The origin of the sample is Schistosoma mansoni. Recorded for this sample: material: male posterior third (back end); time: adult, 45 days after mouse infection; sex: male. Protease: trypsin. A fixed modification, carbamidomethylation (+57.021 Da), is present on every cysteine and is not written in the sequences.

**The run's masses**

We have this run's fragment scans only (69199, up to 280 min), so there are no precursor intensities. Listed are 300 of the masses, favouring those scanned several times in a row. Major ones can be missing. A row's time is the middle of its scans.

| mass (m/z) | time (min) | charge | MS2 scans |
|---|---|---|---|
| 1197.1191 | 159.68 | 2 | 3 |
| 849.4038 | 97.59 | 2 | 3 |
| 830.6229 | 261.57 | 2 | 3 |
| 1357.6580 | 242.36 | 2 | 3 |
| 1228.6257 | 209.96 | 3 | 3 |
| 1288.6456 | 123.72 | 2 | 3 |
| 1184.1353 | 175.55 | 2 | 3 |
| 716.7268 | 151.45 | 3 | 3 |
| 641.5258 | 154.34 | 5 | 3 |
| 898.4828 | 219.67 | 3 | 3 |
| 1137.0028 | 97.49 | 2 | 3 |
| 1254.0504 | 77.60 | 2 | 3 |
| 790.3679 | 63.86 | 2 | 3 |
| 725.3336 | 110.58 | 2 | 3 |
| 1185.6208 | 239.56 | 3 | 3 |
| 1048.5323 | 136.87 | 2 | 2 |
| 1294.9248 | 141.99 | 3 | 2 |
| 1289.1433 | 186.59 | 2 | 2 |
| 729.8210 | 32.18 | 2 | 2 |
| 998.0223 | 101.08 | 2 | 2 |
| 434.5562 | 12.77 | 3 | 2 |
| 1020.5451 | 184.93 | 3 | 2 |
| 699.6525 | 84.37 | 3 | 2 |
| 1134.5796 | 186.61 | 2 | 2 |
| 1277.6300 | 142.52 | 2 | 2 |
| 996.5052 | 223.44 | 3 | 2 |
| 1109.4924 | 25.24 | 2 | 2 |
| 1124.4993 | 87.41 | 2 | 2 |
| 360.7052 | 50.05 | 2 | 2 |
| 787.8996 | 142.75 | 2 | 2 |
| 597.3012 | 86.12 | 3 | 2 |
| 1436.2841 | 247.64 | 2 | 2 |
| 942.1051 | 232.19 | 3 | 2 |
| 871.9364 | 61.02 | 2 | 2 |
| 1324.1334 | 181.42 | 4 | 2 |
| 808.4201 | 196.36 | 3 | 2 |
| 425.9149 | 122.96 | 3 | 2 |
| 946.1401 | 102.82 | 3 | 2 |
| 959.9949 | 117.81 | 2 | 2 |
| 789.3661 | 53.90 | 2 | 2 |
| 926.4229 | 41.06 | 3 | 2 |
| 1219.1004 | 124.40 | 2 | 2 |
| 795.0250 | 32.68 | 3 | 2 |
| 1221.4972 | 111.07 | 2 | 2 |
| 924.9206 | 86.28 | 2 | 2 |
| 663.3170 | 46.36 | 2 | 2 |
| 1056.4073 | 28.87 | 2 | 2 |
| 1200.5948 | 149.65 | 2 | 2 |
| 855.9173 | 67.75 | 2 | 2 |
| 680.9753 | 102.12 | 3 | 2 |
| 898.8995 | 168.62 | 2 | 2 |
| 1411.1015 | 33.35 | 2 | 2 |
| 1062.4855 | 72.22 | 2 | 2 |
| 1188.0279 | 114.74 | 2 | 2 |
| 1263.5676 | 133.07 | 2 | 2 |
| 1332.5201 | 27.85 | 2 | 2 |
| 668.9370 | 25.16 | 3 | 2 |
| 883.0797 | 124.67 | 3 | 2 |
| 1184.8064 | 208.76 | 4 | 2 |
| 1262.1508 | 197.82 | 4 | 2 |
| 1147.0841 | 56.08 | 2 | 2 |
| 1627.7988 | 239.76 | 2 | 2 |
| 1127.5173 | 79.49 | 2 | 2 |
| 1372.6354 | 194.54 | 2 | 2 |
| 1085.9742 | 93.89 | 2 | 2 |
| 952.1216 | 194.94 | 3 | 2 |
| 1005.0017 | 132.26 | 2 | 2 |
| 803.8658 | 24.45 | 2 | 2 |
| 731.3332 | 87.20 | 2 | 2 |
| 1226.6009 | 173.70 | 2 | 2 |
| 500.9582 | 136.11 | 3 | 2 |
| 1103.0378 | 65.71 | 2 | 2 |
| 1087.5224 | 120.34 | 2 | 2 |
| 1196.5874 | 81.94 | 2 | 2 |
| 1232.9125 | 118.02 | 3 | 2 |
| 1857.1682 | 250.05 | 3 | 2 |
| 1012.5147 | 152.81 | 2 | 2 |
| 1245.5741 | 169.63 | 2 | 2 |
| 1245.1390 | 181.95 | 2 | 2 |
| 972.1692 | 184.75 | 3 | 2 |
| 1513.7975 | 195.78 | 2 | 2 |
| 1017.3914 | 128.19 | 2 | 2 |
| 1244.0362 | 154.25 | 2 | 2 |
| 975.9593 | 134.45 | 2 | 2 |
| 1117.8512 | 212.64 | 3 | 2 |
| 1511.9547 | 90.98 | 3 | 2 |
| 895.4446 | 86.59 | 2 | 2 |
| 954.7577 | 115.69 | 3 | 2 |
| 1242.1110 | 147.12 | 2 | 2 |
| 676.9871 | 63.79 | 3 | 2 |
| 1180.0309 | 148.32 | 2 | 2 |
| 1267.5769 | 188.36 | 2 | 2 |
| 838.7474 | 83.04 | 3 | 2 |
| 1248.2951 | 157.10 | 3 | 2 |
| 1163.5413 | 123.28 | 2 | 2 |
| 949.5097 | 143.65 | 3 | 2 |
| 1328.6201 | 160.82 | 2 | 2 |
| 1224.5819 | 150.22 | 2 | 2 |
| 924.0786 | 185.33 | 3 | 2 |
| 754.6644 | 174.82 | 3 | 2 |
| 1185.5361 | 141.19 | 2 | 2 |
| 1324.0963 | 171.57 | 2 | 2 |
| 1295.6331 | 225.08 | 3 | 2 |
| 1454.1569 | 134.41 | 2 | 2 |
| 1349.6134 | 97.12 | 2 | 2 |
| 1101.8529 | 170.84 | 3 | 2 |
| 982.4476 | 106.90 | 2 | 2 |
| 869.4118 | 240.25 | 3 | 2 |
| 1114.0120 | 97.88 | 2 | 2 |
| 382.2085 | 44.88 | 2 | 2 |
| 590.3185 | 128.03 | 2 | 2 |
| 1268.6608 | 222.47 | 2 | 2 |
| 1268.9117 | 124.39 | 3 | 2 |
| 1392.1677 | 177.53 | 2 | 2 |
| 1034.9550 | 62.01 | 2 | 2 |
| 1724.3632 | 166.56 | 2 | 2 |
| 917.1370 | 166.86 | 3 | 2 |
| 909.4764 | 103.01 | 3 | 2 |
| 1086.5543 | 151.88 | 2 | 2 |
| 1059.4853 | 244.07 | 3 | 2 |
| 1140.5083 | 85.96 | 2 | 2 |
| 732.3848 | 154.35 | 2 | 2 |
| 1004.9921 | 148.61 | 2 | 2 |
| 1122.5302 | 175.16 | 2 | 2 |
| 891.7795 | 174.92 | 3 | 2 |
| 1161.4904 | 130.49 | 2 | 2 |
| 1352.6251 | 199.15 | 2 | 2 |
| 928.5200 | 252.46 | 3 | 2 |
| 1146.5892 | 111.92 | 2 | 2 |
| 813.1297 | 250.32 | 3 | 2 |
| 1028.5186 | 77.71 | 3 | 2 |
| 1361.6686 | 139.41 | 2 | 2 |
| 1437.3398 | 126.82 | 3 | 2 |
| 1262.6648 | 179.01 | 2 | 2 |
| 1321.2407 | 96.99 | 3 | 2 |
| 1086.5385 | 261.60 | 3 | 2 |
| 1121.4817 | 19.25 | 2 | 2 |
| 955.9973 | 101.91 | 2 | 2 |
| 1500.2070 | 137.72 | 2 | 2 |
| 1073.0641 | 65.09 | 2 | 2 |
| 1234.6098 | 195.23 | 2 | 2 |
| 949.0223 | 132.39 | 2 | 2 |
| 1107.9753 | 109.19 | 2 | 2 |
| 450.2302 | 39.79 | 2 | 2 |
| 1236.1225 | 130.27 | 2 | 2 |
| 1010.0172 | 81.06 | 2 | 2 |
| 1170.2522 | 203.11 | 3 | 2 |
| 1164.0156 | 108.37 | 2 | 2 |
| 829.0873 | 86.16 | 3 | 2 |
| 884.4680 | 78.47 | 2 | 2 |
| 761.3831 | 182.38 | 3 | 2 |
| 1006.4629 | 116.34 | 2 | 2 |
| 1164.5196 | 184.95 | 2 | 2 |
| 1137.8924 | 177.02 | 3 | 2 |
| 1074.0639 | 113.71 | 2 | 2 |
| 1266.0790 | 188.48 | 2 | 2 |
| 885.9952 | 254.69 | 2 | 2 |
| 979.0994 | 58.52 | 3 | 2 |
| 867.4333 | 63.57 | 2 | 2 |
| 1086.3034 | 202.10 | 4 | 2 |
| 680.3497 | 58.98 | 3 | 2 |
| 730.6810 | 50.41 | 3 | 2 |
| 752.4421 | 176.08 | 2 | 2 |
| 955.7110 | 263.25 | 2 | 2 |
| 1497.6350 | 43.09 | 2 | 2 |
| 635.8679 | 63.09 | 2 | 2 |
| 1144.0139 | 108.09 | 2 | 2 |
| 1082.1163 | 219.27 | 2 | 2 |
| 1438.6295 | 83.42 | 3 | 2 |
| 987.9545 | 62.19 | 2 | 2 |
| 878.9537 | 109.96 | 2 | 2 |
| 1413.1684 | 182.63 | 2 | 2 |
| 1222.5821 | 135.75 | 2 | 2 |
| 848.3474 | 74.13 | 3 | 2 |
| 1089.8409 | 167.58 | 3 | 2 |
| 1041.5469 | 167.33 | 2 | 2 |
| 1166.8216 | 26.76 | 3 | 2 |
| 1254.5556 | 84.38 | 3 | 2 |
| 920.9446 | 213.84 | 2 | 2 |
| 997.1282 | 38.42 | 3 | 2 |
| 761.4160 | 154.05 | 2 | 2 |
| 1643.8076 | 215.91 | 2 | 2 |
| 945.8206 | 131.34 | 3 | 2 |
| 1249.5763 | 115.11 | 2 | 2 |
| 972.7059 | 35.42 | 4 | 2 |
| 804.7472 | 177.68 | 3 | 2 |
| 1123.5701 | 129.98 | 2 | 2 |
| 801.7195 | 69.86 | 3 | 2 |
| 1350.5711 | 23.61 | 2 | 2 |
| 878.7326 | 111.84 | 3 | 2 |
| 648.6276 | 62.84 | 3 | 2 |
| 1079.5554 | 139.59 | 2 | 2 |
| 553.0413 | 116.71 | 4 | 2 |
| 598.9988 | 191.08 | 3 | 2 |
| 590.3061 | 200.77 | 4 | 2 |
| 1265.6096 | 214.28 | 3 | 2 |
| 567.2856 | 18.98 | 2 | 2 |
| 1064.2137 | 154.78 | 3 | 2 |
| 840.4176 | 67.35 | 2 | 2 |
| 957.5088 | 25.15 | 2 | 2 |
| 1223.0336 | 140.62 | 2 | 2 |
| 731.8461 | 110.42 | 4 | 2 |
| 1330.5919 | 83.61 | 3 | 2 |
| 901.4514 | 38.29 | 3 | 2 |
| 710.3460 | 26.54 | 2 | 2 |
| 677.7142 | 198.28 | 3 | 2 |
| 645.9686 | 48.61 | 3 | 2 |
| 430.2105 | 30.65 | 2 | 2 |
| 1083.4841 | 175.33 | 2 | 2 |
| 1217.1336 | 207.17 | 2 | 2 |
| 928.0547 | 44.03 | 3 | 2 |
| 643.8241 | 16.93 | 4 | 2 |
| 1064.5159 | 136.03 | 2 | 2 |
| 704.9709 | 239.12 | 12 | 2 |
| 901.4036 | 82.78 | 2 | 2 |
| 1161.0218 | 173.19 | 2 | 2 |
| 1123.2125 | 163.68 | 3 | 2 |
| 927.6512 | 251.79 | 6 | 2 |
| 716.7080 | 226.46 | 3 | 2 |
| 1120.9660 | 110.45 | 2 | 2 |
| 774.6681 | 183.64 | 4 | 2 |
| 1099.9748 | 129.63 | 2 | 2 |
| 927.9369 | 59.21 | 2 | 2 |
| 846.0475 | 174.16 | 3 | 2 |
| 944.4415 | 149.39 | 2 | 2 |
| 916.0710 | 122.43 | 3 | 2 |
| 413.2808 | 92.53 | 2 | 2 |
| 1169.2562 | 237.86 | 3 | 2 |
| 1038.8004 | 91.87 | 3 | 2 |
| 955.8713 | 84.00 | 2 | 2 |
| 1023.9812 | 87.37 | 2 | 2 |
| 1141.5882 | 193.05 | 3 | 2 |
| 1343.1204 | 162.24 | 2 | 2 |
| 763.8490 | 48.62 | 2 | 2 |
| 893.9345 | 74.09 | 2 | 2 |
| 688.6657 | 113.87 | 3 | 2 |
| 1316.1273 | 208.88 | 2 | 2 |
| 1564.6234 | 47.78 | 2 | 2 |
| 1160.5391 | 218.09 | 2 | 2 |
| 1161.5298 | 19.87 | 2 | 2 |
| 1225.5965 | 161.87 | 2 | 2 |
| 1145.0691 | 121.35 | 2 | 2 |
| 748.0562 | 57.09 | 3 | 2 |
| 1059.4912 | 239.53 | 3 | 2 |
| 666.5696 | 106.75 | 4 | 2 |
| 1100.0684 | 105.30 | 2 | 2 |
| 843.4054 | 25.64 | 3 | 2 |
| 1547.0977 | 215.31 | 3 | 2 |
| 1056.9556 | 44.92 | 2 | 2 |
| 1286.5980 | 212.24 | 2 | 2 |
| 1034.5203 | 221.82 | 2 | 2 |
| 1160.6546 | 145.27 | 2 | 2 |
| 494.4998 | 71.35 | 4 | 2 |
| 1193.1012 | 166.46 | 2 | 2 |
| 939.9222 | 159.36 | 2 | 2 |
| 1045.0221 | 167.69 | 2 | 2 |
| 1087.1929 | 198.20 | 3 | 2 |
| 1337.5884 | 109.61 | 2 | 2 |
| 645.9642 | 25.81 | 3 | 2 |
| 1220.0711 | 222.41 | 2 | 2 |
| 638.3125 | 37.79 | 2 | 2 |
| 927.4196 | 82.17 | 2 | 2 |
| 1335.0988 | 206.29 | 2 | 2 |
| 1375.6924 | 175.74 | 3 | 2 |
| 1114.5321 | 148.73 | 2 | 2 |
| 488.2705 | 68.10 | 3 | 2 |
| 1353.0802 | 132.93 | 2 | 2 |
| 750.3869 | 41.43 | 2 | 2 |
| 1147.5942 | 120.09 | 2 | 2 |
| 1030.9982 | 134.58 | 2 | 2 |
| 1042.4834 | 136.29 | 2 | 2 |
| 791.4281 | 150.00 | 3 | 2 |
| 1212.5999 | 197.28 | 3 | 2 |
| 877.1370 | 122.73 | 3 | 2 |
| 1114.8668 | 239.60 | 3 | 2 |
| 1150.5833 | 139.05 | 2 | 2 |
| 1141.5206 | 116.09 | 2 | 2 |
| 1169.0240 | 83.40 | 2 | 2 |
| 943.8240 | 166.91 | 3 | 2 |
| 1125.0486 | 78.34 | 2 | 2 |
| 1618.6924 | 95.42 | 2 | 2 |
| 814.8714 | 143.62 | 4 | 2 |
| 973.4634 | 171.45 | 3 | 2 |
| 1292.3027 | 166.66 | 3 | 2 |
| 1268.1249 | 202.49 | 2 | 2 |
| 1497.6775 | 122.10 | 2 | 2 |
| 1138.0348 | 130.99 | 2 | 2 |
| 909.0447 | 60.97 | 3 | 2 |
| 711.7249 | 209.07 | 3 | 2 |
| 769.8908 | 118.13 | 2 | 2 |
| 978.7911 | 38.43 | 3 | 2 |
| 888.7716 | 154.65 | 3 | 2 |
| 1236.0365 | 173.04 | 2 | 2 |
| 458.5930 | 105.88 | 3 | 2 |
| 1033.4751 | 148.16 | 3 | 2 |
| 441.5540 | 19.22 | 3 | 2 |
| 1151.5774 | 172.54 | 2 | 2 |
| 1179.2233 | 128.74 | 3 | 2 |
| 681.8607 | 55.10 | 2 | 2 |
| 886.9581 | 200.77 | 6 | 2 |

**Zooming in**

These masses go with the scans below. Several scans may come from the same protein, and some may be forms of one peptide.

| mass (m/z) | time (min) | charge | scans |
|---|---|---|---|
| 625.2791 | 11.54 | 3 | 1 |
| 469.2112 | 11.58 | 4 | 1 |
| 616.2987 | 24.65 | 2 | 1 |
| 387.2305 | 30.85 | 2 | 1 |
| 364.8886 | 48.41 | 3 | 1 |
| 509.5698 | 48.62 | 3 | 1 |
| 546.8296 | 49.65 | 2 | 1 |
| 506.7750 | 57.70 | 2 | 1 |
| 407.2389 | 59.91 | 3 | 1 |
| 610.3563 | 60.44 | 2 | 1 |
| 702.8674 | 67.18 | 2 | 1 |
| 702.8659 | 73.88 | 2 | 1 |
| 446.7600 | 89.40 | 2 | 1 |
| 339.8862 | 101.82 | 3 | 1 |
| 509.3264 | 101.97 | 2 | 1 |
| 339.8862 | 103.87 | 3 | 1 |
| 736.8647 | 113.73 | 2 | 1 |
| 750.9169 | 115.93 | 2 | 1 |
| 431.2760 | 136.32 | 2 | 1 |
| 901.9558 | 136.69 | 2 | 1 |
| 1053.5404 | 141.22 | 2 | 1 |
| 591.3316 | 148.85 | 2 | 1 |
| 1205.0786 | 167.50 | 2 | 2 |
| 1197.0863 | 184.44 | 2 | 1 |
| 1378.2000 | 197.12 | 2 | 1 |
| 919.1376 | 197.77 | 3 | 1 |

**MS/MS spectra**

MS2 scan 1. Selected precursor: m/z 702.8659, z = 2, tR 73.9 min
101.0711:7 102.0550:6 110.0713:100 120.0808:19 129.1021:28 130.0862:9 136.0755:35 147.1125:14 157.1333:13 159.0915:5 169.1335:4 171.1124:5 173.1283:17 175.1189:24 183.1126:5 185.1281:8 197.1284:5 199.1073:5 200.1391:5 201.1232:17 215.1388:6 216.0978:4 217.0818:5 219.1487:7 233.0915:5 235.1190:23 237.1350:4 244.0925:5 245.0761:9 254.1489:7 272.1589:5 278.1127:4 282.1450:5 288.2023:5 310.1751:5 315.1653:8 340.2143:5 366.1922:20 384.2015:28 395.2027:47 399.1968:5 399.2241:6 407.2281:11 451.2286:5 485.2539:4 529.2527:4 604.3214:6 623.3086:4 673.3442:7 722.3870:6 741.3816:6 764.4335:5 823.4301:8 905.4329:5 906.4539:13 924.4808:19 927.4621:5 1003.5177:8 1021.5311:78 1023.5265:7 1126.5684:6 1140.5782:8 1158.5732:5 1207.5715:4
Fragment annotation:
175.1189 y1+ +R
395.2027 y3+ +GY
623.3086 y5+ +IN(deam)
722.3870 y6+ +V
823.4301 y7+ +T
924.4808 y8+ +T
1021.5311 y9+ +P
1158.5732 y10+ +H
384.2015 b3+ +FVH
906.4539 y8-H2O+
1003.5177 y9-H2O+
1140.5782 y10-H2O+
366.1922 b3-H2O+
219.1487 a2+
171.1124 internal PT-CO
173.1283 internal TV-CO
183.1126 internal TV-H2O
199.1073 internal PT
201.1232 internal TV
235.1190 internal HP
237.1350 internal VH
399.2241 internal PTTV
110.0713 immonium H
120.0808 immonium F
136.0755 immonium Y
Matches:
1. FVHPTTVIN(deam)GYR | 99%
From: T-complex protein 1 subunit alpha (TCP-1A, Q94757)

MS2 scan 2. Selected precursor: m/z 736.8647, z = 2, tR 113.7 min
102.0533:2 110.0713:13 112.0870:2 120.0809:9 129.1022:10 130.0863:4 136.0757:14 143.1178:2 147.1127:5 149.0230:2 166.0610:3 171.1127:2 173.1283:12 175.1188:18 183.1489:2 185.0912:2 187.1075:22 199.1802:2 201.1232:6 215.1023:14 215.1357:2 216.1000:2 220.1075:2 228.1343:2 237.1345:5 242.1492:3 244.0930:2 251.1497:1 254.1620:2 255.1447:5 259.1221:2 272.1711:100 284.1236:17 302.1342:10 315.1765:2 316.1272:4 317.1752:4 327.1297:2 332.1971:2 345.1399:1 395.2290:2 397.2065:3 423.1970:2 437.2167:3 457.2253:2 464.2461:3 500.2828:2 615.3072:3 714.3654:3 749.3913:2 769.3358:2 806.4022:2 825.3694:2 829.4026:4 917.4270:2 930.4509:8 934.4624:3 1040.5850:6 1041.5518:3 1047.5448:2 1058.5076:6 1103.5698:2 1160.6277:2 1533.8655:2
Fragment annotation:
175.1188 y1+ +R
272.1711 y2+ +P
500.2828 y4+ +LD
615.3072 y5+ +D
829.4026 y7+ +DV
930.4509 y8+ +T
1058.5076 y9+ +Q
215.1023 b2+ +DV
302.1342 b3+ +S
254.1620 y2-H2O+
255.1447 y2-NH3+
284.1236 b3-H2O+
397.2065 b4-H2O+
187.1075 a2+
173.1283 internal SI-CO
201.1232 internal SI
242.1492 internal IQ
327.1297 internal QTD-H2O
345.1399 internal QTD
112.0870 immonium R-NH3
Matches:
1. DVSIQTDVDLDPR | 99%
From: 13 kDa tegumental antigen Sm13 (Q94759)

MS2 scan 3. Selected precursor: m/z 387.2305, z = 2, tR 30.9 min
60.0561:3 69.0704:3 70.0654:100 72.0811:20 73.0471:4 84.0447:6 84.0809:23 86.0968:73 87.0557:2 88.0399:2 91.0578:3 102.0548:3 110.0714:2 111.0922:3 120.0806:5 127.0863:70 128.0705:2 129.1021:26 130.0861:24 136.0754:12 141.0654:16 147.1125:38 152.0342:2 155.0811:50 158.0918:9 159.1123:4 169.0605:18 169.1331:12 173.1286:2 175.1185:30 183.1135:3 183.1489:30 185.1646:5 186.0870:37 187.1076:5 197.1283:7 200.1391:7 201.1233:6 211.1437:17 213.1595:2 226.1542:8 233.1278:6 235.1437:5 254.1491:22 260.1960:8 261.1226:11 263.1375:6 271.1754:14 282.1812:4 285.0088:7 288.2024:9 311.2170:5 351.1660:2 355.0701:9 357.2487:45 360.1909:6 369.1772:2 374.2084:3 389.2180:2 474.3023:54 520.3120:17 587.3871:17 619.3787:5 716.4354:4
Fragment annotation:
147.1125 y1+ +K
260.1960 y2+ +I
357.2487 y3+ +P
520.3120 y4+ +Y
619.3787 y5+ +V
716.4354 y6+ +P
155.0811 b2+ +GP
254.1491 b3+ +V
129.1021 y1-H2O+
130.0861 y1-NH3+
127.0863 a2+
226.1542 a3+
169.1331 internal PV-CO
183.1489 internal PI-CO
197.1283 internal PV
211.1437 internal PI
233.1278 internal YP-CO
235.1437 internal VY-CO
261.1226 internal YP
263.1375 internal VY
360.1909 internal PVY
374.2084 internal YPI
70.0654 immonium P
72.0811 immonium V
84.0809 immonium K-NH3
86.0968 immonium L/I
136.0754 immonium Y
Matches:
1. GPVYPIK | 99%
From: T-complex protein 1 subunit alpha (TCP-1A, Q94757)

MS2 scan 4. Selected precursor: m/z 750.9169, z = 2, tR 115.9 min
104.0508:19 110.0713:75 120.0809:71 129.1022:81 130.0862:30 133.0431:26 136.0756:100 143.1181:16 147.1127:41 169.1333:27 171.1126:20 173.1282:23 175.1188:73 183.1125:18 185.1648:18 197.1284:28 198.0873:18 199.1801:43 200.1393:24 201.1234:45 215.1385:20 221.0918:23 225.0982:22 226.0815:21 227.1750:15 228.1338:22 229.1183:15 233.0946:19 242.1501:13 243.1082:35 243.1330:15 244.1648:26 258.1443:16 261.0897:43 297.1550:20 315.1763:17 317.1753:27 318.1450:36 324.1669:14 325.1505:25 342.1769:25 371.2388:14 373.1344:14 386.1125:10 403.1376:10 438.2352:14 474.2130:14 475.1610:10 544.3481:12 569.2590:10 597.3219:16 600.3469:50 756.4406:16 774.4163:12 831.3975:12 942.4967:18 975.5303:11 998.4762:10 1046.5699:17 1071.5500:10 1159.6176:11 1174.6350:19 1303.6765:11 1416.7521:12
Fragment annotation:
147.1127 y1+ +K
544.3481 y5+
975.5303 y9+
1046.5699 y10+ +A
243.1082 b2+ +QN
342.1769 b3+ +V
129.1022 y1-H2O+
130.0862 y1-NH3+
225.0982 b2-H2O+
226.0815 b2-NH3+
324.1669 b3-H2O+
325.1505 b3-NH3+
438.2352 b4-NH3+
133.0431 immonium C(cam)
Matches:
1. QNVLAACSIANIVK | 90%
From: a variant or close relative of T-complex protein 1 subunit alpha (TCP-1A, Q94757)

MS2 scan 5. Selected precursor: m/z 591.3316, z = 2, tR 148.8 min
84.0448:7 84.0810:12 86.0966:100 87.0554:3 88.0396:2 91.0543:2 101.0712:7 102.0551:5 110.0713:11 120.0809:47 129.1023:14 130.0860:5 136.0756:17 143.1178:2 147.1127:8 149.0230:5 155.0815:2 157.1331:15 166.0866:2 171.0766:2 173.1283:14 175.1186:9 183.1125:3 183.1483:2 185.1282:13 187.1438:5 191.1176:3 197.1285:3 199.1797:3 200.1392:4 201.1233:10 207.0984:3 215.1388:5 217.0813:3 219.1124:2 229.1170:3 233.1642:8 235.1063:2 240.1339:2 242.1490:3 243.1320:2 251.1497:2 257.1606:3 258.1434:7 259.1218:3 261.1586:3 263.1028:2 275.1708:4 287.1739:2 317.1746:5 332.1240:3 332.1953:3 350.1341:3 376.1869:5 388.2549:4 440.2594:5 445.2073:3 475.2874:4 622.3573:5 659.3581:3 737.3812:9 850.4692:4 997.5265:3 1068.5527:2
Fragment annotation:
147.1127 y1+ +K
275.1708 y2+ +Q
388.2549 y3+ +L
475.2874 y4+ +S
622.3573 y5+ +F
737.3812 y6+ +D
850.4692 y7+ +L
997.5265 y8+ +F
185.1282 b2+ +IA
332.1953 b3+ +F
129.1023 y1-H2O+
130.0860 y1-NH3+
257.1606 y2-H2O+
258.1434 y2-NH3+
157.1331 a2+
173.1283 internal SL-CO
183.1125 internal SL-H2O
191.1176 internal AF-CO
201.1233 internal SL
219.1124 internal AF
229.1170 internal LD
233.1642 internal FL-CO
235.1063 internal FS
242.1490 internal LQ
261.1586 internal FL
263.1028 internal DF
332.1240 internal DFS-H2O
350.1341 internal DFS
376.1869 internal FLD
84.0448 immonium Q-NH3
84.0810 immonium K-NH3
86.0966 immonium L/I
88.0396 immonium D
101.0712 immonium Q
120.0809 immonium F
Matches:
1. IAFLDFSLQK | 99%
From: T-complex protein 1 subunit alpha (TCP-1A, Q94757)

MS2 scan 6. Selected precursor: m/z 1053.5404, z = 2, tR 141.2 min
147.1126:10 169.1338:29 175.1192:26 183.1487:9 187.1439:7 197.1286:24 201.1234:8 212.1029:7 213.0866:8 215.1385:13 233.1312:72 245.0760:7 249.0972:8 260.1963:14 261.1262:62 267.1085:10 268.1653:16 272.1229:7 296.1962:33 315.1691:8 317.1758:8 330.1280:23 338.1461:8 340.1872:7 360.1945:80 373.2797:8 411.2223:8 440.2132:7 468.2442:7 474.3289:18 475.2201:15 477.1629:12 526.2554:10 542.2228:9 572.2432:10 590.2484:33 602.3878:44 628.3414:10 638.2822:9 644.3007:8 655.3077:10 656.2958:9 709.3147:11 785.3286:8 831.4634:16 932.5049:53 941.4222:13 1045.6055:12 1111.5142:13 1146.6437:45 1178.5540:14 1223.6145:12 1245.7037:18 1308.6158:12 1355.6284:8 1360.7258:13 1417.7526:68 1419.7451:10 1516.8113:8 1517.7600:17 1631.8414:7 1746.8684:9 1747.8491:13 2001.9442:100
Fragment annotation:
147.1126 y1+ +K
260.1963 y2+ +L
373.2797 y3+ +I
474.3289 y4+ +T
602.3878 y6+ +GA
831.4634 y8+ +ND
932.5049 y9+ +T
1146.6437 y11+ +TI
1245.7037 y12+ +V
1360.7258 y13+ +D
1417.7526 y14+ +G
1516.8113 y15+ +V
1631.8414 y16+ +D
1746.8684 y17+ +D
261.1262 b2+ +M(ox)L
360.1945 b3+ +V
475.2201 b4+ +D
590.2484 b5+ +D
197.1286 b2-CH4SO+
296.1962 b3-CH4SO+
411.2223 b4-CH4SO+
572.2432 b5-H2O+
233.1312 a2+
187.1439 internal TI-CO
201.1234 internal VT
215.1385 internal TI
272.1229 internal DVG
330.1280 internal VDD
Matches:
1. M(ox)LVDDVGDVTITNDGATILK | 99%
From: T-complex protein 1 subunit alpha (TCP-1A, Q94757)

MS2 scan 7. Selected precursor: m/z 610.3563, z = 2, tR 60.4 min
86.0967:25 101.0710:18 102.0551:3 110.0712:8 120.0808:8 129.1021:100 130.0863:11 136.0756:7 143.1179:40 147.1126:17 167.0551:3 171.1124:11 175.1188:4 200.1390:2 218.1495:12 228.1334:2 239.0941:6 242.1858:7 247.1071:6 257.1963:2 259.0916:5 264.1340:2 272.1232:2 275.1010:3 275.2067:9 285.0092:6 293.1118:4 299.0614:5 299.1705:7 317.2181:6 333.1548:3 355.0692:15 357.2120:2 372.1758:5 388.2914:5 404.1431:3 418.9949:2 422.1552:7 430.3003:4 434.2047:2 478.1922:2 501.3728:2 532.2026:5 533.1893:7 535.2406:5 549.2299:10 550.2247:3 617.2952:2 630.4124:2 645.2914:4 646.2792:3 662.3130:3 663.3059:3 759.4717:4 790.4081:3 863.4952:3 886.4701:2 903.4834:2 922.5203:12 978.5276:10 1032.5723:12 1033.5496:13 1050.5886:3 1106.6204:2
Fragment annotation:
147.1126 y1+ +K
218.1495 y2+ +A
317.2181 y3+ +V
430.3003 y4+ +L
863.4952 y8+
978.5276 y9+ +D
1106.6204 y10+ +K
242.1858 b2+ +LK
357.2120 b3+ +D
790.4081 b7+
903.4834 b8+ +L
129.1021 y1-H2O+
130.0863 y1-NH3+
200.1390 y2-H2O+
886.4701 b8-NH3+
299.1705 internal NAL
333.1548 internal FNA
434.2047 internal TFNA
478.1922 internal DTFN
86.0967 immonium L/I
120.0808 immonium F
Matches:
1. LKDTFNALVAK | 99%
From: 13 kDa tegumental antigen Sm13 (Q94759)

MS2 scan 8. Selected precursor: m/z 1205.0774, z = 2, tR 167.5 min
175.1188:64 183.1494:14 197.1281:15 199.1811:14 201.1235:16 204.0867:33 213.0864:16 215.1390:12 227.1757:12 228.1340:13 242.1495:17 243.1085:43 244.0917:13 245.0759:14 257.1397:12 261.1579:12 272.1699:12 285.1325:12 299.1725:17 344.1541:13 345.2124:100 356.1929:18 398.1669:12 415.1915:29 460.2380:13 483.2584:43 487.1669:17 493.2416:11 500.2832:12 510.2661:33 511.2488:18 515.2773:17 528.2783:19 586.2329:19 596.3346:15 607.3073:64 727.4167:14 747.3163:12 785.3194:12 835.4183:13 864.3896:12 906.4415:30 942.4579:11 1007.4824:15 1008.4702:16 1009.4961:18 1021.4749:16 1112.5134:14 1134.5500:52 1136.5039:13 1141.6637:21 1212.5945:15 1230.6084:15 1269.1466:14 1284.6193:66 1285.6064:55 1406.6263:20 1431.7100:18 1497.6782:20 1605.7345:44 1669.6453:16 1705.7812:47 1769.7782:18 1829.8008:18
Fragment annotation:
345.2124 y3+ +PTK
460.2380 y4+ +D
607.3073 y5+ +F
835.4183 y7+ +EV
1007.4824 y9+ +GD
1136.5039 y10+ +E
415.1915 b5+
528.2783 b6+ +L
1605.7345 y15-CH4SO+
398.1669 b5-NH3+
510.2661 b6-H2O+
511.2488 b6-NH3+
500.2832 a6+
243.1085 internal GGQ
299.1725 internal GQL
344.1541 internal TGGQ
356.1929 internal GGQL
Matches:
1. ATGGQLIVSLADM(ox)EGDEVFDPTK | 90%
From: T-complex protein 1 subunit alpha (TCP-1A, Q94757)

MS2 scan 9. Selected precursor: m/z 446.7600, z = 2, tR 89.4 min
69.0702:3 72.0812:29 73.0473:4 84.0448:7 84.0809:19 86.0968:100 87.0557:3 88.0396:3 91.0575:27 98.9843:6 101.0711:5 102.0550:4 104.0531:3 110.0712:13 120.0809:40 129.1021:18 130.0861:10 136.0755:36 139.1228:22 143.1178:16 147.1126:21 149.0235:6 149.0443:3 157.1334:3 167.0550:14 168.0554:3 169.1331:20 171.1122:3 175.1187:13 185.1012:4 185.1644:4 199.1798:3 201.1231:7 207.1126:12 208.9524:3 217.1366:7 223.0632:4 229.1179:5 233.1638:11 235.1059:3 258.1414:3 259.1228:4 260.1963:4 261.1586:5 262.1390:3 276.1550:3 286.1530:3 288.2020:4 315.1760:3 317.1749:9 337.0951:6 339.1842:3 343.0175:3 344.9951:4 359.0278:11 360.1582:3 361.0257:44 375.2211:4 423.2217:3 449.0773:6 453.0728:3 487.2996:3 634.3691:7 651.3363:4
Fragment annotation: none
Matches: unassigned

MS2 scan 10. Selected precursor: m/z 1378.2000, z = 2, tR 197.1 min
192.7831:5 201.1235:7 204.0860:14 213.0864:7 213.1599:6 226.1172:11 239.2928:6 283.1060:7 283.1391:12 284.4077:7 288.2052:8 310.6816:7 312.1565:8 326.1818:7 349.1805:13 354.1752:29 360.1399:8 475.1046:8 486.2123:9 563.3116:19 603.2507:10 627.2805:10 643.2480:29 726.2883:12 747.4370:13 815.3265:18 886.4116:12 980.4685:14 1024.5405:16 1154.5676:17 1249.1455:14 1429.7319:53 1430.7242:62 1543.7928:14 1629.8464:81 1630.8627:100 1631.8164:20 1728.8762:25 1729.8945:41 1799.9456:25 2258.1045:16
Fragment annotation:
349.1805 y3+ +SSR
563.3116 y5+ +TL
747.4370 y7+ +AL
1024.5405 y9+ +NY
1429.7319 y12+ +YLE
1629.8464 y14+ +SI
1799.9456 y16+ +AV
213.1599 b2+ +IV
226.1172 internal PGA
283.1391 internal PGAG
354.1752 internal PGAGA
1430.7242 y12+ isotope
1630.8627 y14+ isotope
Matches:
1. IVPGAGACETAVSIYLENYALTLSSR | 90%
From: T-complex protein 1 subunit alpha (TCP-1A, Q94757)

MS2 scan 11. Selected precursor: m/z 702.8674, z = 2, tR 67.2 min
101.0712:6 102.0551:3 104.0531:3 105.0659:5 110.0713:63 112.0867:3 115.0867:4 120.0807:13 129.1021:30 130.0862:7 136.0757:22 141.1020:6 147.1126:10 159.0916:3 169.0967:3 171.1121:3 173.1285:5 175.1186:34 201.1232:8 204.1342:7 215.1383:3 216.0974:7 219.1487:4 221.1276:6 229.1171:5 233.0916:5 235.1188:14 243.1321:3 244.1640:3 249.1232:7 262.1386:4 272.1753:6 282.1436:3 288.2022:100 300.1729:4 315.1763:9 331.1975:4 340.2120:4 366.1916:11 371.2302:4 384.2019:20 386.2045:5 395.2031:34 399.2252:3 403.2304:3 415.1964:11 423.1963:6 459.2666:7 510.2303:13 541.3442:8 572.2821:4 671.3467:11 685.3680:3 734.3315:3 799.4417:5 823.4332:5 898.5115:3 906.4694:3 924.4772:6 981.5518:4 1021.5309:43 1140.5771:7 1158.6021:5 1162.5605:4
The same precursor as scan 1, but 7 min earlier. Shared peaks include scan 1's b3+, y1+, y3+, y7+, y8+ and y9+.
Fragment annotation:
175.1186 y1+ +R
395.2031 y3+ +GY
510.2303 y4+ +N(deam)
823.4332 y7+ +TVI
924.4772 y8+ +T
1021.5309 y9+ +P
384.2019 b3+ +FVH
906.4694 y8-H2O+
1140.5771 y10-H2O+
366.1916 b3-H2O+
219.1487 a2+
173.1285 internal TV-CO
201.1232 internal TV
229.1171 internal IN(deam)
235.1188 internal HP
399.2252 internal PTTV
110.0713 immonium H
112.0867 immonium R-NH3
120.0807 immonium F
136.0757 immonium Y
Matches:
1. FVHPTTVIN(deam)GYR | 99%
From: T-complex protein 1 subunit alpha (TCP-1A, Q94757)

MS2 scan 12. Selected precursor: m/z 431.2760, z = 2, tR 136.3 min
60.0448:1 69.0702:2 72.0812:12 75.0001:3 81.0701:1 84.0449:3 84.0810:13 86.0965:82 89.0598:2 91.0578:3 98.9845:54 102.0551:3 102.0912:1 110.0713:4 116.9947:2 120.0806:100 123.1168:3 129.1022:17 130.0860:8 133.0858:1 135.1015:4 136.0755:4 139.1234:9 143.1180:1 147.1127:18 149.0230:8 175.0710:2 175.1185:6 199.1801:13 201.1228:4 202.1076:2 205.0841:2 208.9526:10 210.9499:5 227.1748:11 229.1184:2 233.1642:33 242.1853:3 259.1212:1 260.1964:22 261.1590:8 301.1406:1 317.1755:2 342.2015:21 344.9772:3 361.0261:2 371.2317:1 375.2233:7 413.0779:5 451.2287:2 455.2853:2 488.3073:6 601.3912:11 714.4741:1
Fragment annotation:
147.1127 y1+ +K
260.1964 y2+ +L
375.2233 y3+ +D
488.3073 y4+ +L
601.3912 y5+ +L
714.4741 y6+ +L
261.1590 b2+ +FL
129.1022 y1-H2O+
130.0860 y1-NH3+
242.1853 y2-H2O+
233.1642 a2+
199.1801 internal LL-CO
201.1228 internal LD-CO
227.1748 internal LL
229.1184 internal LD
342.2015 internal LLD
455.2853 internal LLLD
84.0810 immonium K-NH3
86.0965 immonium L/I
120.0806 immonium F
Matches:
1. FLLLDLK | 99%
From: 13 kDa tegumental antigen Sm13 (Q94759)

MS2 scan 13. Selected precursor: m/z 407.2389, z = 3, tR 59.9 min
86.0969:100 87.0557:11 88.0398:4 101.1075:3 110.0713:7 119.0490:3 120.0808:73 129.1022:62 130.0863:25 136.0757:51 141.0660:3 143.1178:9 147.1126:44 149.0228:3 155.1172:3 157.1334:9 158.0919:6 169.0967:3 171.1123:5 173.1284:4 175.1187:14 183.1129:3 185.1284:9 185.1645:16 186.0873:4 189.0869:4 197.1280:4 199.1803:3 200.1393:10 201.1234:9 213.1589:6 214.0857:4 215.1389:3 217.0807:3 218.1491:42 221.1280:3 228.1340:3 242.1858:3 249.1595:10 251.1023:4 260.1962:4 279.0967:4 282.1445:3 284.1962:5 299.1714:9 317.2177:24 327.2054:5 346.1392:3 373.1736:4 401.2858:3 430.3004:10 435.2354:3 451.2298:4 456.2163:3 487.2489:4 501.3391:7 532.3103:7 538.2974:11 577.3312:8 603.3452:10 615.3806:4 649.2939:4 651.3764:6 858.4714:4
Same neutral mass as scan 7, at another charge. Shared peaks include scan 7's b2+, y1+, y2+, y3+ and y4+.
Fragment annotation:
147.1126 y1+ +K
218.1491 y2+ +A
317.2177 y3+ +V
430.3004 y4+ +L
501.3391 y5+ +A
615.3806 y6+ +N
242.1858 b2+ +LK
129.1022 y1-H2O+
130.0863 y1-NH3+
200.1393 y2-H2O+
201.1234 y2-NH3+
143.1178 internal VA-CO
157.1334 internal AL-CO
158.0919 internal NA-CO
171.1123 internal VA
185.1284 internal AL
185.1645 internal LV-CO
186.0873 internal NA
189.0869 internal DT-CO
213.1589 internal LV
217.0807 internal DT
284.1962 internal ALV
299.1714 internal NAL
86.0969 immonium L/I
87.0557 immonium N
88.0398 immonium D
101.1075 immonium K
120.0808 immonium F
Matches:
1. LKDTFNALVAK | 99%
From: 13 kDa tegumental antigen Sm13 (Q94759)

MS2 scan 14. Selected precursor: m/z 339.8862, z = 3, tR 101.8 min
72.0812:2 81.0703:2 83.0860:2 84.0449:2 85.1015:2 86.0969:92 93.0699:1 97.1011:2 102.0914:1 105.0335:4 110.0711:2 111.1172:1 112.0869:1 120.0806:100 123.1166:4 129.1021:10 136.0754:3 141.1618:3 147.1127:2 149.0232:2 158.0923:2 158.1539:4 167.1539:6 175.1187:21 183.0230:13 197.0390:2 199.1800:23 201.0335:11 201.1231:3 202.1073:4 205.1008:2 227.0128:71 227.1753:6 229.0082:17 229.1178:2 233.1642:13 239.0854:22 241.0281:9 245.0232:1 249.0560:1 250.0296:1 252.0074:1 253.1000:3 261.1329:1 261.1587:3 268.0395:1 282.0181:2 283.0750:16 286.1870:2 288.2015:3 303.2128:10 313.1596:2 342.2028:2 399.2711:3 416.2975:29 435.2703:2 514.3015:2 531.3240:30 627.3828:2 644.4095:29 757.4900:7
Compared with scan 12, the neutral mass is about 156.10 Da heavier. Shared peaks include that scan's b2+. Moved by the same mass: that scan's y1+ to 303.2128 (y2+ here), y2+ to 416.2975 (y3+ here), y3+ to 531.3240 (y4+ here), y4+ to 644.4095 (y5+ here), y5+ to 757.4900 (y6+ here).
Fragment annotation:
175.1187 y1+ +R
303.2128 y2+ +K
416.2975 y3+ +L
531.3240 y4+ +D
644.4095 y5+ +L
757.4900 y6+ +L
261.1587 b2+ +FL
158.0923 y1-NH3+
286.1870 y2-NH3+
399.2711 y3-NH3+
514.3015 y4-NH3+
627.3828 y5-NH3+
233.1642 a2+
199.1800 internal LL-CO
201.1231 internal LD-CO
227.1753 internal LL
229.1178 internal LD
342.2028 internal LLD
86.0969 immonium L/I
112.0869 immonium R-NH3
120.0806 immonium F
Matches:
1. FLLLDLKR | 99%
From: 13 kDa tegumental antigen Sm13 (Q94759)

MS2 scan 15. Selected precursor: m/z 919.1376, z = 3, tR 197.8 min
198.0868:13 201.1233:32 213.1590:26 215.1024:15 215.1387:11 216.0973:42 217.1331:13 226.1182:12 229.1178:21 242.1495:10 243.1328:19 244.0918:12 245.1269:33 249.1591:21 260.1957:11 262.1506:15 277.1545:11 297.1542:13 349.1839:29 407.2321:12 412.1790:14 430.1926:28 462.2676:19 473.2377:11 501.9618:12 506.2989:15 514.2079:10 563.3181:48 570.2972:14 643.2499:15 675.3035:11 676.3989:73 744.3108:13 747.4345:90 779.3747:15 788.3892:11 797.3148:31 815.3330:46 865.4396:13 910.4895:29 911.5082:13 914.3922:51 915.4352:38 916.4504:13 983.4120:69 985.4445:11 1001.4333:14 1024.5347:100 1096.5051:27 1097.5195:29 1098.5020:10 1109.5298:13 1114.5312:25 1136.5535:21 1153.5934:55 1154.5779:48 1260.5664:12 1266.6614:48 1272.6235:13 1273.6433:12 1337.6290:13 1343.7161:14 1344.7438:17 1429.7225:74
Same neutral mass as scan 10, at another charge. The peaks in common include that scan's b2+, y3+, y5+, y7+, y9+ and y12+.
Fragment annotation:
262.1506 y2+ +SR
349.1839 y3+ +S
462.2676 y4+ +L
563.3181 y5+ +T
676.3989 y6+ +L
747.4345 y7+ +A
910.4895 y8+ +Y
1024.5347 y9+ +N
1153.5934 y10+ +E
1266.6614 y11+ +L
1429.7225 y12+ +Y
213.1590 b2+ +IV
245.1269 y2-NH3+
1136.5535 y10-NH3+
201.1233 internal SI
215.1387 internal LT
216.0973 internal EN-CO
226.1182 internal PGA
243.1328 internal LE
244.0918 internal EN
249.1591 internal IY-CO
277.1545 internal IY
514.2079 internal PGAGAC
Matches:
1. IVPGAGACETAVSIYLENYALTLSSR | 90%
From: T-complex protein 1 subunit alpha (TCP-1A, Q94757)

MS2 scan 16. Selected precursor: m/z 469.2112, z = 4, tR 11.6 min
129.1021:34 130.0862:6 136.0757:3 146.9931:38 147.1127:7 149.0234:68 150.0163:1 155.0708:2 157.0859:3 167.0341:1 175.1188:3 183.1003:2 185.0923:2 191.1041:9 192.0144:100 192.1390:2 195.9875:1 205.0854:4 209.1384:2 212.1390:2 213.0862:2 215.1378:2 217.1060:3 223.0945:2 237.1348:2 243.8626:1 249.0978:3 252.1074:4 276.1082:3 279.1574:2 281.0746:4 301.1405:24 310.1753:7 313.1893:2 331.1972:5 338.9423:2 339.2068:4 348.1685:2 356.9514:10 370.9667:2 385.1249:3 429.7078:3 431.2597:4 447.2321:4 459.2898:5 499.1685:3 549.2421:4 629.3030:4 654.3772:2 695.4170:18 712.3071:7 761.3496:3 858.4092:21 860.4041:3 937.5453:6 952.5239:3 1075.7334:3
Fragment annotation:
147.1127 y1+ +K
310.1753 y2+ +Y
447.2321 y3+ +H
761.3496 y6+ +DQA
858.4092 y7+ +P
429.7078 y7++
385.1249 b3+ +SCH
499.1685 b4+ +N
129.1021 y1-H2O+
130.0862 y1-NH3+
629.3030 y5-NH3+
136.0757 immonium Y
Matches:
1. SCHNSSQSKPDQAHYK | 90%
From: a variant or close relative of T-complex protein 1 subunit alpha (TCP-1A, Q94757)

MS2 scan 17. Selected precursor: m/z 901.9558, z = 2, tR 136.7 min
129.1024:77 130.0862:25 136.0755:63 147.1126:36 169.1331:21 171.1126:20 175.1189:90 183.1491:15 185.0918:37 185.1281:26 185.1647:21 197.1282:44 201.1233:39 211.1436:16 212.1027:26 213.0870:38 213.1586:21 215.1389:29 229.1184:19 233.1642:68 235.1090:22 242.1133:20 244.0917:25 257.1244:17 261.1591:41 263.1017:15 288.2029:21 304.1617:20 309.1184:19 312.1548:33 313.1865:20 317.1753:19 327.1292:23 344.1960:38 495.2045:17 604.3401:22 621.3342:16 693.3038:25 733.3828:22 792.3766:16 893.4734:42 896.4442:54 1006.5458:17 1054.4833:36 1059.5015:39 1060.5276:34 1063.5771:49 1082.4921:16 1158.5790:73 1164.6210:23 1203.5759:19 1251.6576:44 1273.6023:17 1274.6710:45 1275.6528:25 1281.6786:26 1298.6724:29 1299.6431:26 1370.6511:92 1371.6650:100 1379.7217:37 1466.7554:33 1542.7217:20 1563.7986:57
Fragment annotation:
175.1189 y1+ +R
604.3401 y5+
733.3828 y6+ +E
896.4442 y7+ +Y
1059.5015 y8+ +Y
1158.5790 y9+ +V
1273.6023 y10+ +D
1370.6511 y11+ +P
261.1591 b2+ +FI
344.1960 b3-H2O+
233.1642 a2+
312.1548 internal PDV
136.0755 immonium Y
1371.6650 y11+ isotope
Matches:
1. FITAPDVYYETLSQR | 99%
From: Putative 4-hydroxyphenylpyruvate dioxygenase (A0A5K4E9B3)

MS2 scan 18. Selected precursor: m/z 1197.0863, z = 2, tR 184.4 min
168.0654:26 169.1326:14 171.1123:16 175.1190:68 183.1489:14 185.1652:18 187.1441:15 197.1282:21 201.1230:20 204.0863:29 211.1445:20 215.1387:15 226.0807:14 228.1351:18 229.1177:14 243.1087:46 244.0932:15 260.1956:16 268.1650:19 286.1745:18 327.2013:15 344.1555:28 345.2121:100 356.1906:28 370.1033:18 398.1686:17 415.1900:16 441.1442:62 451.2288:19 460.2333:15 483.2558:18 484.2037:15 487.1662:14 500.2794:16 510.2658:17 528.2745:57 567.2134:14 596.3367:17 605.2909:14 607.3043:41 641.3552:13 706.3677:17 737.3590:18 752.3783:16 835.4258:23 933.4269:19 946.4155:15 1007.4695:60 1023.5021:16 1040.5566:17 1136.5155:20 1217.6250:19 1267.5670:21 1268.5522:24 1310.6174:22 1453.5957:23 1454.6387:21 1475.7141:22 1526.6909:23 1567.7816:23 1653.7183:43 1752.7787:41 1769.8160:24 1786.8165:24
Against scan 8, this peptide measures about 15.98 Da lighter. Recurring here: scan 8's b5+, b6+, y3+, y4+, y5+, y7+, y9+ and y10+.
Fragment annotation:
345.2121 y3+ +PTK
460.2333 y4+ +D
607.3043 y5+ +F
706.3677 y6+ +V
835.4258 y7+ +E
1007.4695 y9+ +GD
1136.5155 y10+ +E
1267.5670 y11+ +M
1453.5957 y13+ +AD
1653.7183 y15+ +SL
1752.7787 y16+ +V
933.4269 y17++ +I
415.1900 b5+
528.2745 b6+ +L
641.3552 b7+ +I
1786.8165 b18+
327.2013 y3-H2O+
398.1686 b5-NH3+
510.2658 b6-H2O+
1769.8160 b18-NH3+
500.2794 a6+
243.1087 internal GGQ
344.1555 internal TGGQ
356.1906 internal GGQL
Matches:
1. ATGGQLIVSLADMEGDEVFDPTK | 99%
From: T-complex protein 1 subunit alpha (TCP-1A, Q94757)

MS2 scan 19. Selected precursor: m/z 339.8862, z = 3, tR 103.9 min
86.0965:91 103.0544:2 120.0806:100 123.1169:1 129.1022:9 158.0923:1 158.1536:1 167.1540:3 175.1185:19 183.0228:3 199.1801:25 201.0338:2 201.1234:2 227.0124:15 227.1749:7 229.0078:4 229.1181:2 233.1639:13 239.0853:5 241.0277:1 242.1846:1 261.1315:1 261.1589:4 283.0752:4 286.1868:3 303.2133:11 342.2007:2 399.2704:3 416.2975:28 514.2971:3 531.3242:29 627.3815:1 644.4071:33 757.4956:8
The same precursor as scan 14, but 2 min later. The peaks in common include scan 14's b2+, y1+, y2+, y3+, y4+, y5+ and y6+.
Fragment annotation:
175.1185 y1+ +R
303.2133 y2+ +K
416.2975 y3+ +L
531.3242 y4+ +D
644.4071 y5+ +L
757.4956 y6+ +L
261.1589 b2+ +FL
158.0923 y1-NH3+
286.1868 y2-NH3+
399.2704 y3-NH3+
514.2971 y4-NH3+
627.3815 y5-NH3+
233.1639 a2+
199.1801 internal LL-CO
201.1234 internal LD-CO
227.1749 internal LL
229.1181 internal LD
242.1846 internal LK
342.2007 internal LLD
86.0965 immonium L/I
120.0806 immonium F
Matches:
1. FLLLDLKR | 99%
From: 13 kDa tegumental antigen Sm13 (Q94759)

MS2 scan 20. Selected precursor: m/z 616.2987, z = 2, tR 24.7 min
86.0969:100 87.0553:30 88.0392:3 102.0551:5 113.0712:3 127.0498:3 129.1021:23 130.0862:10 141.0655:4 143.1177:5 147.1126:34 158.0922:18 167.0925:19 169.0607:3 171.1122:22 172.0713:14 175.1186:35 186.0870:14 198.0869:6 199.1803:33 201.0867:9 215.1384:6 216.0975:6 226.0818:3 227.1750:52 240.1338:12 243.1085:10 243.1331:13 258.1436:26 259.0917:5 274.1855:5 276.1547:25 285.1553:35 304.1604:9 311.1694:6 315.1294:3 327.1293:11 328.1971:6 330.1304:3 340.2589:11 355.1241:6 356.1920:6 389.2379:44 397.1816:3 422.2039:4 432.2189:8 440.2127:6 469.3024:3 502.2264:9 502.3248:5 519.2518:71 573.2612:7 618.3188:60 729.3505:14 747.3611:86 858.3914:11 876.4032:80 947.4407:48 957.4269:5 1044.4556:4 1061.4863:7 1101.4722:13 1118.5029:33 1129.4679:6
Fragment annotation:
175.1186 y1+ +R
304.1604 y2+ +E
432.2189 y3+ +Q
519.2518 y4+ +S
618.3188 y5+ +V
747.3611 y6+ +E
876.4032 y7+ +E
947.4407 y8+ +A
1061.4863 y9+ +N
1118.5029 y10+ +G
171.1122 b2+ +LG
285.1553 b3+ +N
356.1920 b4+ +A
158.0922 y1-NH3+
502.2264 y4-NH3+
729.3505 y6-H2O+
858.3914 y7-H2O+
1044.4556 y9-NH3+
1101.4722 y10-NH3+
143.1177 a2+
328.1971 a4+
172.0713 internal GN
186.0870 internal NA
198.0869 internal SQ-H2O
201.0867 internal AE
216.0975 internal SQ
243.1085 internal GNA
259.0917 internal EE
315.1294 internal NAE
330.1304 internal AEE
86.0969 immonium L/I
87.0553 immonium N
102.0551 immonium E
Matches:
1. LGNAEEVSQER | 99%
From: T-complex protein 1 subunit alpha (TCP-1A, Q94757)

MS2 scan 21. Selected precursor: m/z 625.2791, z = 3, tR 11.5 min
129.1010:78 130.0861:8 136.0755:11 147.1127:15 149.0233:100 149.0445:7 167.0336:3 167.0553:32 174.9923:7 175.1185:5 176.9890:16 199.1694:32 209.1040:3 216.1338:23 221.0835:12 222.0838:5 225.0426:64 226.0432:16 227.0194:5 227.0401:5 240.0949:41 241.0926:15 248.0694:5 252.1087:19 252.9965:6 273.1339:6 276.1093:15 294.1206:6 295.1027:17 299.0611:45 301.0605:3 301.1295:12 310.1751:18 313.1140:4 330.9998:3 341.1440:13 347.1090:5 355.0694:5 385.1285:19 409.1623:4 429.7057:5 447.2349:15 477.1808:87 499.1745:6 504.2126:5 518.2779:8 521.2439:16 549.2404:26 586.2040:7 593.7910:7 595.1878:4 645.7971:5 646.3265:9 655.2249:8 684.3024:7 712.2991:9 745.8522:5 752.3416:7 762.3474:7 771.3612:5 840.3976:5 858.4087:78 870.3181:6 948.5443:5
Same neutral mass as scan 16, at another charge and at about the same time. Shared peaks include that scan's b3+, b4+, y1+, y2+, y3+, y7+ and y7++.
Fragment annotation:
147.1127 y1+ +K
310.1751 y2+ +Y
447.2349 y3+ +H
646.3265 y5+ +QA
858.4087 y7+ +PD
429.7057 y7++
248.0694 b2+ +SC
385.1285 b3+ +H
499.1745 b4+ +N
586.2040 b5+ +S
129.1010 y1-H2O+
130.0861 y1-NH3+
840.3976 y7-H2O+
655.2249 b6-H2O+
870.3181 b8-H2O+
341.1440 internal PDQ
549.2404 internal PDQAH
712.2991 internal PDQAHY
136.0755 immonium Y
Matches:
1. SCHNSSQSKPDQAHYK | 99%
From: a variant or close relative of T-complex protein 1 subunit alpha (TCP-1A, Q94757)

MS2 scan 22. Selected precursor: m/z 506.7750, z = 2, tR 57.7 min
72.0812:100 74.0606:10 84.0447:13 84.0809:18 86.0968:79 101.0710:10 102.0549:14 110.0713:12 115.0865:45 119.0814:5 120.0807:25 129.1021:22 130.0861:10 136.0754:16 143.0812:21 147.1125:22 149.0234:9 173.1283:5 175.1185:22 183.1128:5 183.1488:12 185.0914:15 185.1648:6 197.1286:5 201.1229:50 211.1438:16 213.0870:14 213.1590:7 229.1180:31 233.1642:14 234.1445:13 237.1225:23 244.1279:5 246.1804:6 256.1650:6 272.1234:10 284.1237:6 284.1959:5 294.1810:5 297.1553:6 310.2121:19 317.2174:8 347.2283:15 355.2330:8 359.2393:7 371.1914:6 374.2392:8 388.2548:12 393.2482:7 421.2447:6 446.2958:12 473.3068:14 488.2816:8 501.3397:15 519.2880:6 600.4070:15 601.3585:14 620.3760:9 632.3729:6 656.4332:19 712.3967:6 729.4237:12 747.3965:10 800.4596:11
Fragment annotation:
175.1185 y1+ +R
359.2393 y3+ +AI
488.2816 y4+ +E
729.4237 y6+ +QL
800.4596 y7+ +A
213.0870 b2+ +DP
284.1237 b3+ +A
712.3967 y6-NH3+
185.0914 a2+
297.1553 internal PAQ
371.1914 internal QLE
84.0447 immonium E-H2O
86.0968 immonium L/I
101.0710 immonium Q
102.0549 immonium E
Matches:
1. DPAQLEAIR | 99%
From: T-complex protein 1 subunit alpha (TCP-1A, Q94757)

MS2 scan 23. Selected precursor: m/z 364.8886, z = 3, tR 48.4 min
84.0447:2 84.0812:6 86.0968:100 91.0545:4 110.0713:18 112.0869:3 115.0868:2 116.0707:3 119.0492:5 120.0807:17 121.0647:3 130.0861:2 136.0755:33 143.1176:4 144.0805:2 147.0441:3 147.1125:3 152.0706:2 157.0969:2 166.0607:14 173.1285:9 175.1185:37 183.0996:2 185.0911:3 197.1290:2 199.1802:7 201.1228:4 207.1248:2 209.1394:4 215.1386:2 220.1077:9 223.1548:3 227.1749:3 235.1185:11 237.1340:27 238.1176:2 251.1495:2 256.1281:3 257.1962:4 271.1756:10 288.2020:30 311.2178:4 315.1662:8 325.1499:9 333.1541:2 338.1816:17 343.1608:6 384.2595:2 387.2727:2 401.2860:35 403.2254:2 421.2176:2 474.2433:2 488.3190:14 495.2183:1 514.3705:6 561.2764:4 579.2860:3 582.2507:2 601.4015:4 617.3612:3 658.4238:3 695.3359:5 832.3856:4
Fragment annotation:
175.1185 y1+ +R
288.2020 y2+ +L
401.2860 y3+ +I
514.3705 y4+ +I
601.4015 y5+ +S
237.1340 b2+ +VH
421.2176 b4+ +PS
579.2860 b6+ +AS
271.1756 y2-NH3+
384.2595 y3-NH3+
474.2433 b5-H2O+
561.2764 b6-H2O+
209.1394 a2+
157.0969 internal PS-CO
173.1285 internal SI-CO
185.0911 internal PS
199.1802 internal II-CO
201.1228 internal SI
207.1248 internal HP-CO
227.1749 internal II
235.1185 internal HP
238.1176 internal PSA-H2O
256.1281 internal PSA
343.1608 internal PSAS
86.0968 immonium L/I
110.0713 immonium H
112.0869 immonium R-NH3
Matches:
1. VHPSASIILR | 99%
From: T-complex protein 1 subunit alpha (TCP-1A, Q94757)

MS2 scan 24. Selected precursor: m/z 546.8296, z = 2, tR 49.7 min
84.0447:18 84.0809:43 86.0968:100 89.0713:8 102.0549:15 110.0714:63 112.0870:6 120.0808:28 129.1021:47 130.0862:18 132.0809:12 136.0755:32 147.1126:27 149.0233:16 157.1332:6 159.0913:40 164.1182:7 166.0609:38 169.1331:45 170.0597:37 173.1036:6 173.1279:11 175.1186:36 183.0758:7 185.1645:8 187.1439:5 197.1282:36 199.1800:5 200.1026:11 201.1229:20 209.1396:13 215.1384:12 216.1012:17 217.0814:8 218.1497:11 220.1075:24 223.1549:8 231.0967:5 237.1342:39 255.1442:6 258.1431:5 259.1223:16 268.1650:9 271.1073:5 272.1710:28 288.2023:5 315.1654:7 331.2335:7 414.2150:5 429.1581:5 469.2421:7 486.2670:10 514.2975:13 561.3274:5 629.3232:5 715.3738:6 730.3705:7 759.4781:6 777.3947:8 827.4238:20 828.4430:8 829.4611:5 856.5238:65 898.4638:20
Same neutral mass as scan 23, in a different charge state. Shared peaks include scan 23's b2+, y1+ and y2+.
Fragment annotation:
175.1186 y1+ +R
288.2023 y2+ +L
759.4781 y7+
856.5238 y8+ +P
237.1342 b2+ +VH
209.1396 a2+
86.0968 immonium L/I
110.0714 immonium H
112.0870 immonium R-NH3
Matches:
1. VHPSASIILR | 90%
From: T-complex protein 1 subunit alpha (TCP-1A, Q94757)

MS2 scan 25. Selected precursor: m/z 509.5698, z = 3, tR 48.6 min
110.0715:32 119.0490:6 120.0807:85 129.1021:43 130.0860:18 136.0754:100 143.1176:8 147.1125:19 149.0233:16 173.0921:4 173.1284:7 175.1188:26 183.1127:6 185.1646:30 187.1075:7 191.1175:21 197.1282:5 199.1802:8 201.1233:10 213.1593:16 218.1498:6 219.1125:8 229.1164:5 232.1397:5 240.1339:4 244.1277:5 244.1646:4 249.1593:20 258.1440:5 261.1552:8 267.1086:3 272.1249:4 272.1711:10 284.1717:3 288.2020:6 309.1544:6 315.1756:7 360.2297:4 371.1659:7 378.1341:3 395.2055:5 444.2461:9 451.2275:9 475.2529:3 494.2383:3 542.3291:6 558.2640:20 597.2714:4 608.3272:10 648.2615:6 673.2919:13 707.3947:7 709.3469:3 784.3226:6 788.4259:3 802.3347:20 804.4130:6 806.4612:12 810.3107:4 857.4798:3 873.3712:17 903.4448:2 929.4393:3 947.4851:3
Fragment annotation:
147.1125 y1+ +K
261.1552 y2+ +N
360.2297 y3+ +V
475.2529 y4+ +D
709.3469 y6+ +AY
129.1021 y1-H2O+
130.0860 y1-NH3+
244.1277 y2-NH3+
929.4393 y8-CH4SO+
249.1593 a2+
110.0715 immonium H
136.0754 immonium Y
Matches:
1. YIQEHM(ox)AYDVNK | 90%
From: T-complex protein 1 subunit alpha (TCP-1A, Q94757)

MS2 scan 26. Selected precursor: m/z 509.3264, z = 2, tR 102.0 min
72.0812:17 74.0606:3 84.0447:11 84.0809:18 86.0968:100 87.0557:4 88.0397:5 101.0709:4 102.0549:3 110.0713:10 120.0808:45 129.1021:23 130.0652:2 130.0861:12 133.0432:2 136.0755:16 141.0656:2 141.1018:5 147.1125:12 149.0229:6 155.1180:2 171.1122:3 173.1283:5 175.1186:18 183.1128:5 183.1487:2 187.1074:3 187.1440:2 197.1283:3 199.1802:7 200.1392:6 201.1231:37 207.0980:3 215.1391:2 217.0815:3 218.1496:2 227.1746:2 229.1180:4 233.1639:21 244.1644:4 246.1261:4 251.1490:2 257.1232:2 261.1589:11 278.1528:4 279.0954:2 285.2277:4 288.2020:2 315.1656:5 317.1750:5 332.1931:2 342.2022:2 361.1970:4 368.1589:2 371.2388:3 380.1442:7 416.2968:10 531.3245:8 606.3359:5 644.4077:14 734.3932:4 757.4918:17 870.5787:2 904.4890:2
Same neutral mass as scan 14, at another charge and at about the same time. Shared peaks include scan 14's b2+, y1+, y3+, y4+, y5+ and y6+.
Fragment annotation:
175.1186 y1+ +R
416.2968 y3+ +LK
531.3245 y4+ +D
644.4077 y5+ +L
757.4918 y6+ +L
870.5787 y7+ +L
261.1589 b2+ +FL
233.1639 a2+
199.1802 internal LL-CO
201.1231 internal LD-CO
227.1746 internal LL
229.1180 internal LD
342.2022 internal LLD
84.0809 immonium K-NH3
86.0968 immonium L/I
88.0397 immonium D
120.0808 immonium F
Matches:
1. FLLLDLKR | 99%
From: 13 kDa tegumental antigen Sm13 (Q94759)

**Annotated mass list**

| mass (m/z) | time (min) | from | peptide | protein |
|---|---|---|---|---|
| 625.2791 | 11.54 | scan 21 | SCHNSSQSKPDQAHYK | a variant or close relative of TCP-1A |
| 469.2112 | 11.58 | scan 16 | SCHNSSQSKPDQAHYK | a variant or close relative of TCP-1A |
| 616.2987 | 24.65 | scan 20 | LGNAEEVSQER | TCP-1A |
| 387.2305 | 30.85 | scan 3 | GPVYPIK | TCP-1A |
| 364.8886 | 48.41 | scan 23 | VHPSASIILR | TCP-1A |
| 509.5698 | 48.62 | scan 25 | YIQEHM(ox)AYDVNK | TCP-1A |
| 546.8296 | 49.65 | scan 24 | VHPSASIILR | TCP-1A |
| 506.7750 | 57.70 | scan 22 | DPAQLEAIR | TCP-1A |
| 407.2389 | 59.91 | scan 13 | LKDTFNALVAK | 13 kDa tegumental antigen Sm13 (Q94759) |
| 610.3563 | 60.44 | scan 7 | LKDTFNALVAK | 13 kDa tegumental antigen Sm13 (Q94759) |
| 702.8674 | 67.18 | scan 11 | FVHPTTVIN(deam)GYR | TCP-1A |
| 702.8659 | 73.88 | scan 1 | FVHPTTVIN(deam)GYR | TCP-1A |
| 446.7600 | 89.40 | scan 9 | unassigned | - |
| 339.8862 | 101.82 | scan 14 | FLLLDLKR | 13 kDa tegumental antigen Sm13 (Q94759) |
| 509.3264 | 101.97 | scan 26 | FLLLDLKR | 13 kDa tegumental antigen Sm13 (Q94759) |
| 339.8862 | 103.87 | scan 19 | FLLLDLKR | 13 kDa tegumental antigen Sm13 (Q94759) |
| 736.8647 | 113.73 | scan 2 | DVSIQTDVDLDPR | 13 kDa tegumental antigen Sm13 (Q94759) |
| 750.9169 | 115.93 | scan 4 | QNVLAACSIANIVK | a variant or close relative of TCP-1A |
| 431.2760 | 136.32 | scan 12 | FLLLDLK | 13 kDa tegumental antigen Sm13 (Q94759) |
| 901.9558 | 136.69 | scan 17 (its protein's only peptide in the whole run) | FITAPDVYYETLSQR | Putative 4-hydroxyphenylpyruvate dioxygenase (A0A5K4E9B3) (rests on one peptide) |
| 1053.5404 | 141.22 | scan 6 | M(ox)LVDDVGDVTITNDGATILK | TCP-1A |
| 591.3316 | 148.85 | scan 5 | IAFLDFSLQK | TCP-1A |
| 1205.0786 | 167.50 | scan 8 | ATGGQLIVSLADM(ox)EGDEVFDPTK | TCP-1A |
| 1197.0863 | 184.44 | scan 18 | ATGGQLIVSLADMEGDEVFDPTK | TCP-1A |
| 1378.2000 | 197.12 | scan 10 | IVPGAGACETAVSIYLENYALTLSSR | TCP-1A |
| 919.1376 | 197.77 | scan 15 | IVPGAGACETAVSIYLENYALTLSSR | TCP-1A |

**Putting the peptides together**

- Scans 1, 3, 4, 5, 6, 8, 10, 11, 15, 16, 18, 20, 21, 22, 23, 24 and 25: 12 peptides of T-complex protein 1 subunit alpha (TCP-1A, Q94757) or of its close relatives.
- Scans 2, 7, 12, 13, 14, 19 and 26: 4 peptides of 13 kDa tegumental antigen Sm13 (Q94759). These scans cover residues 35-55 and 60-70 of its 105 residues.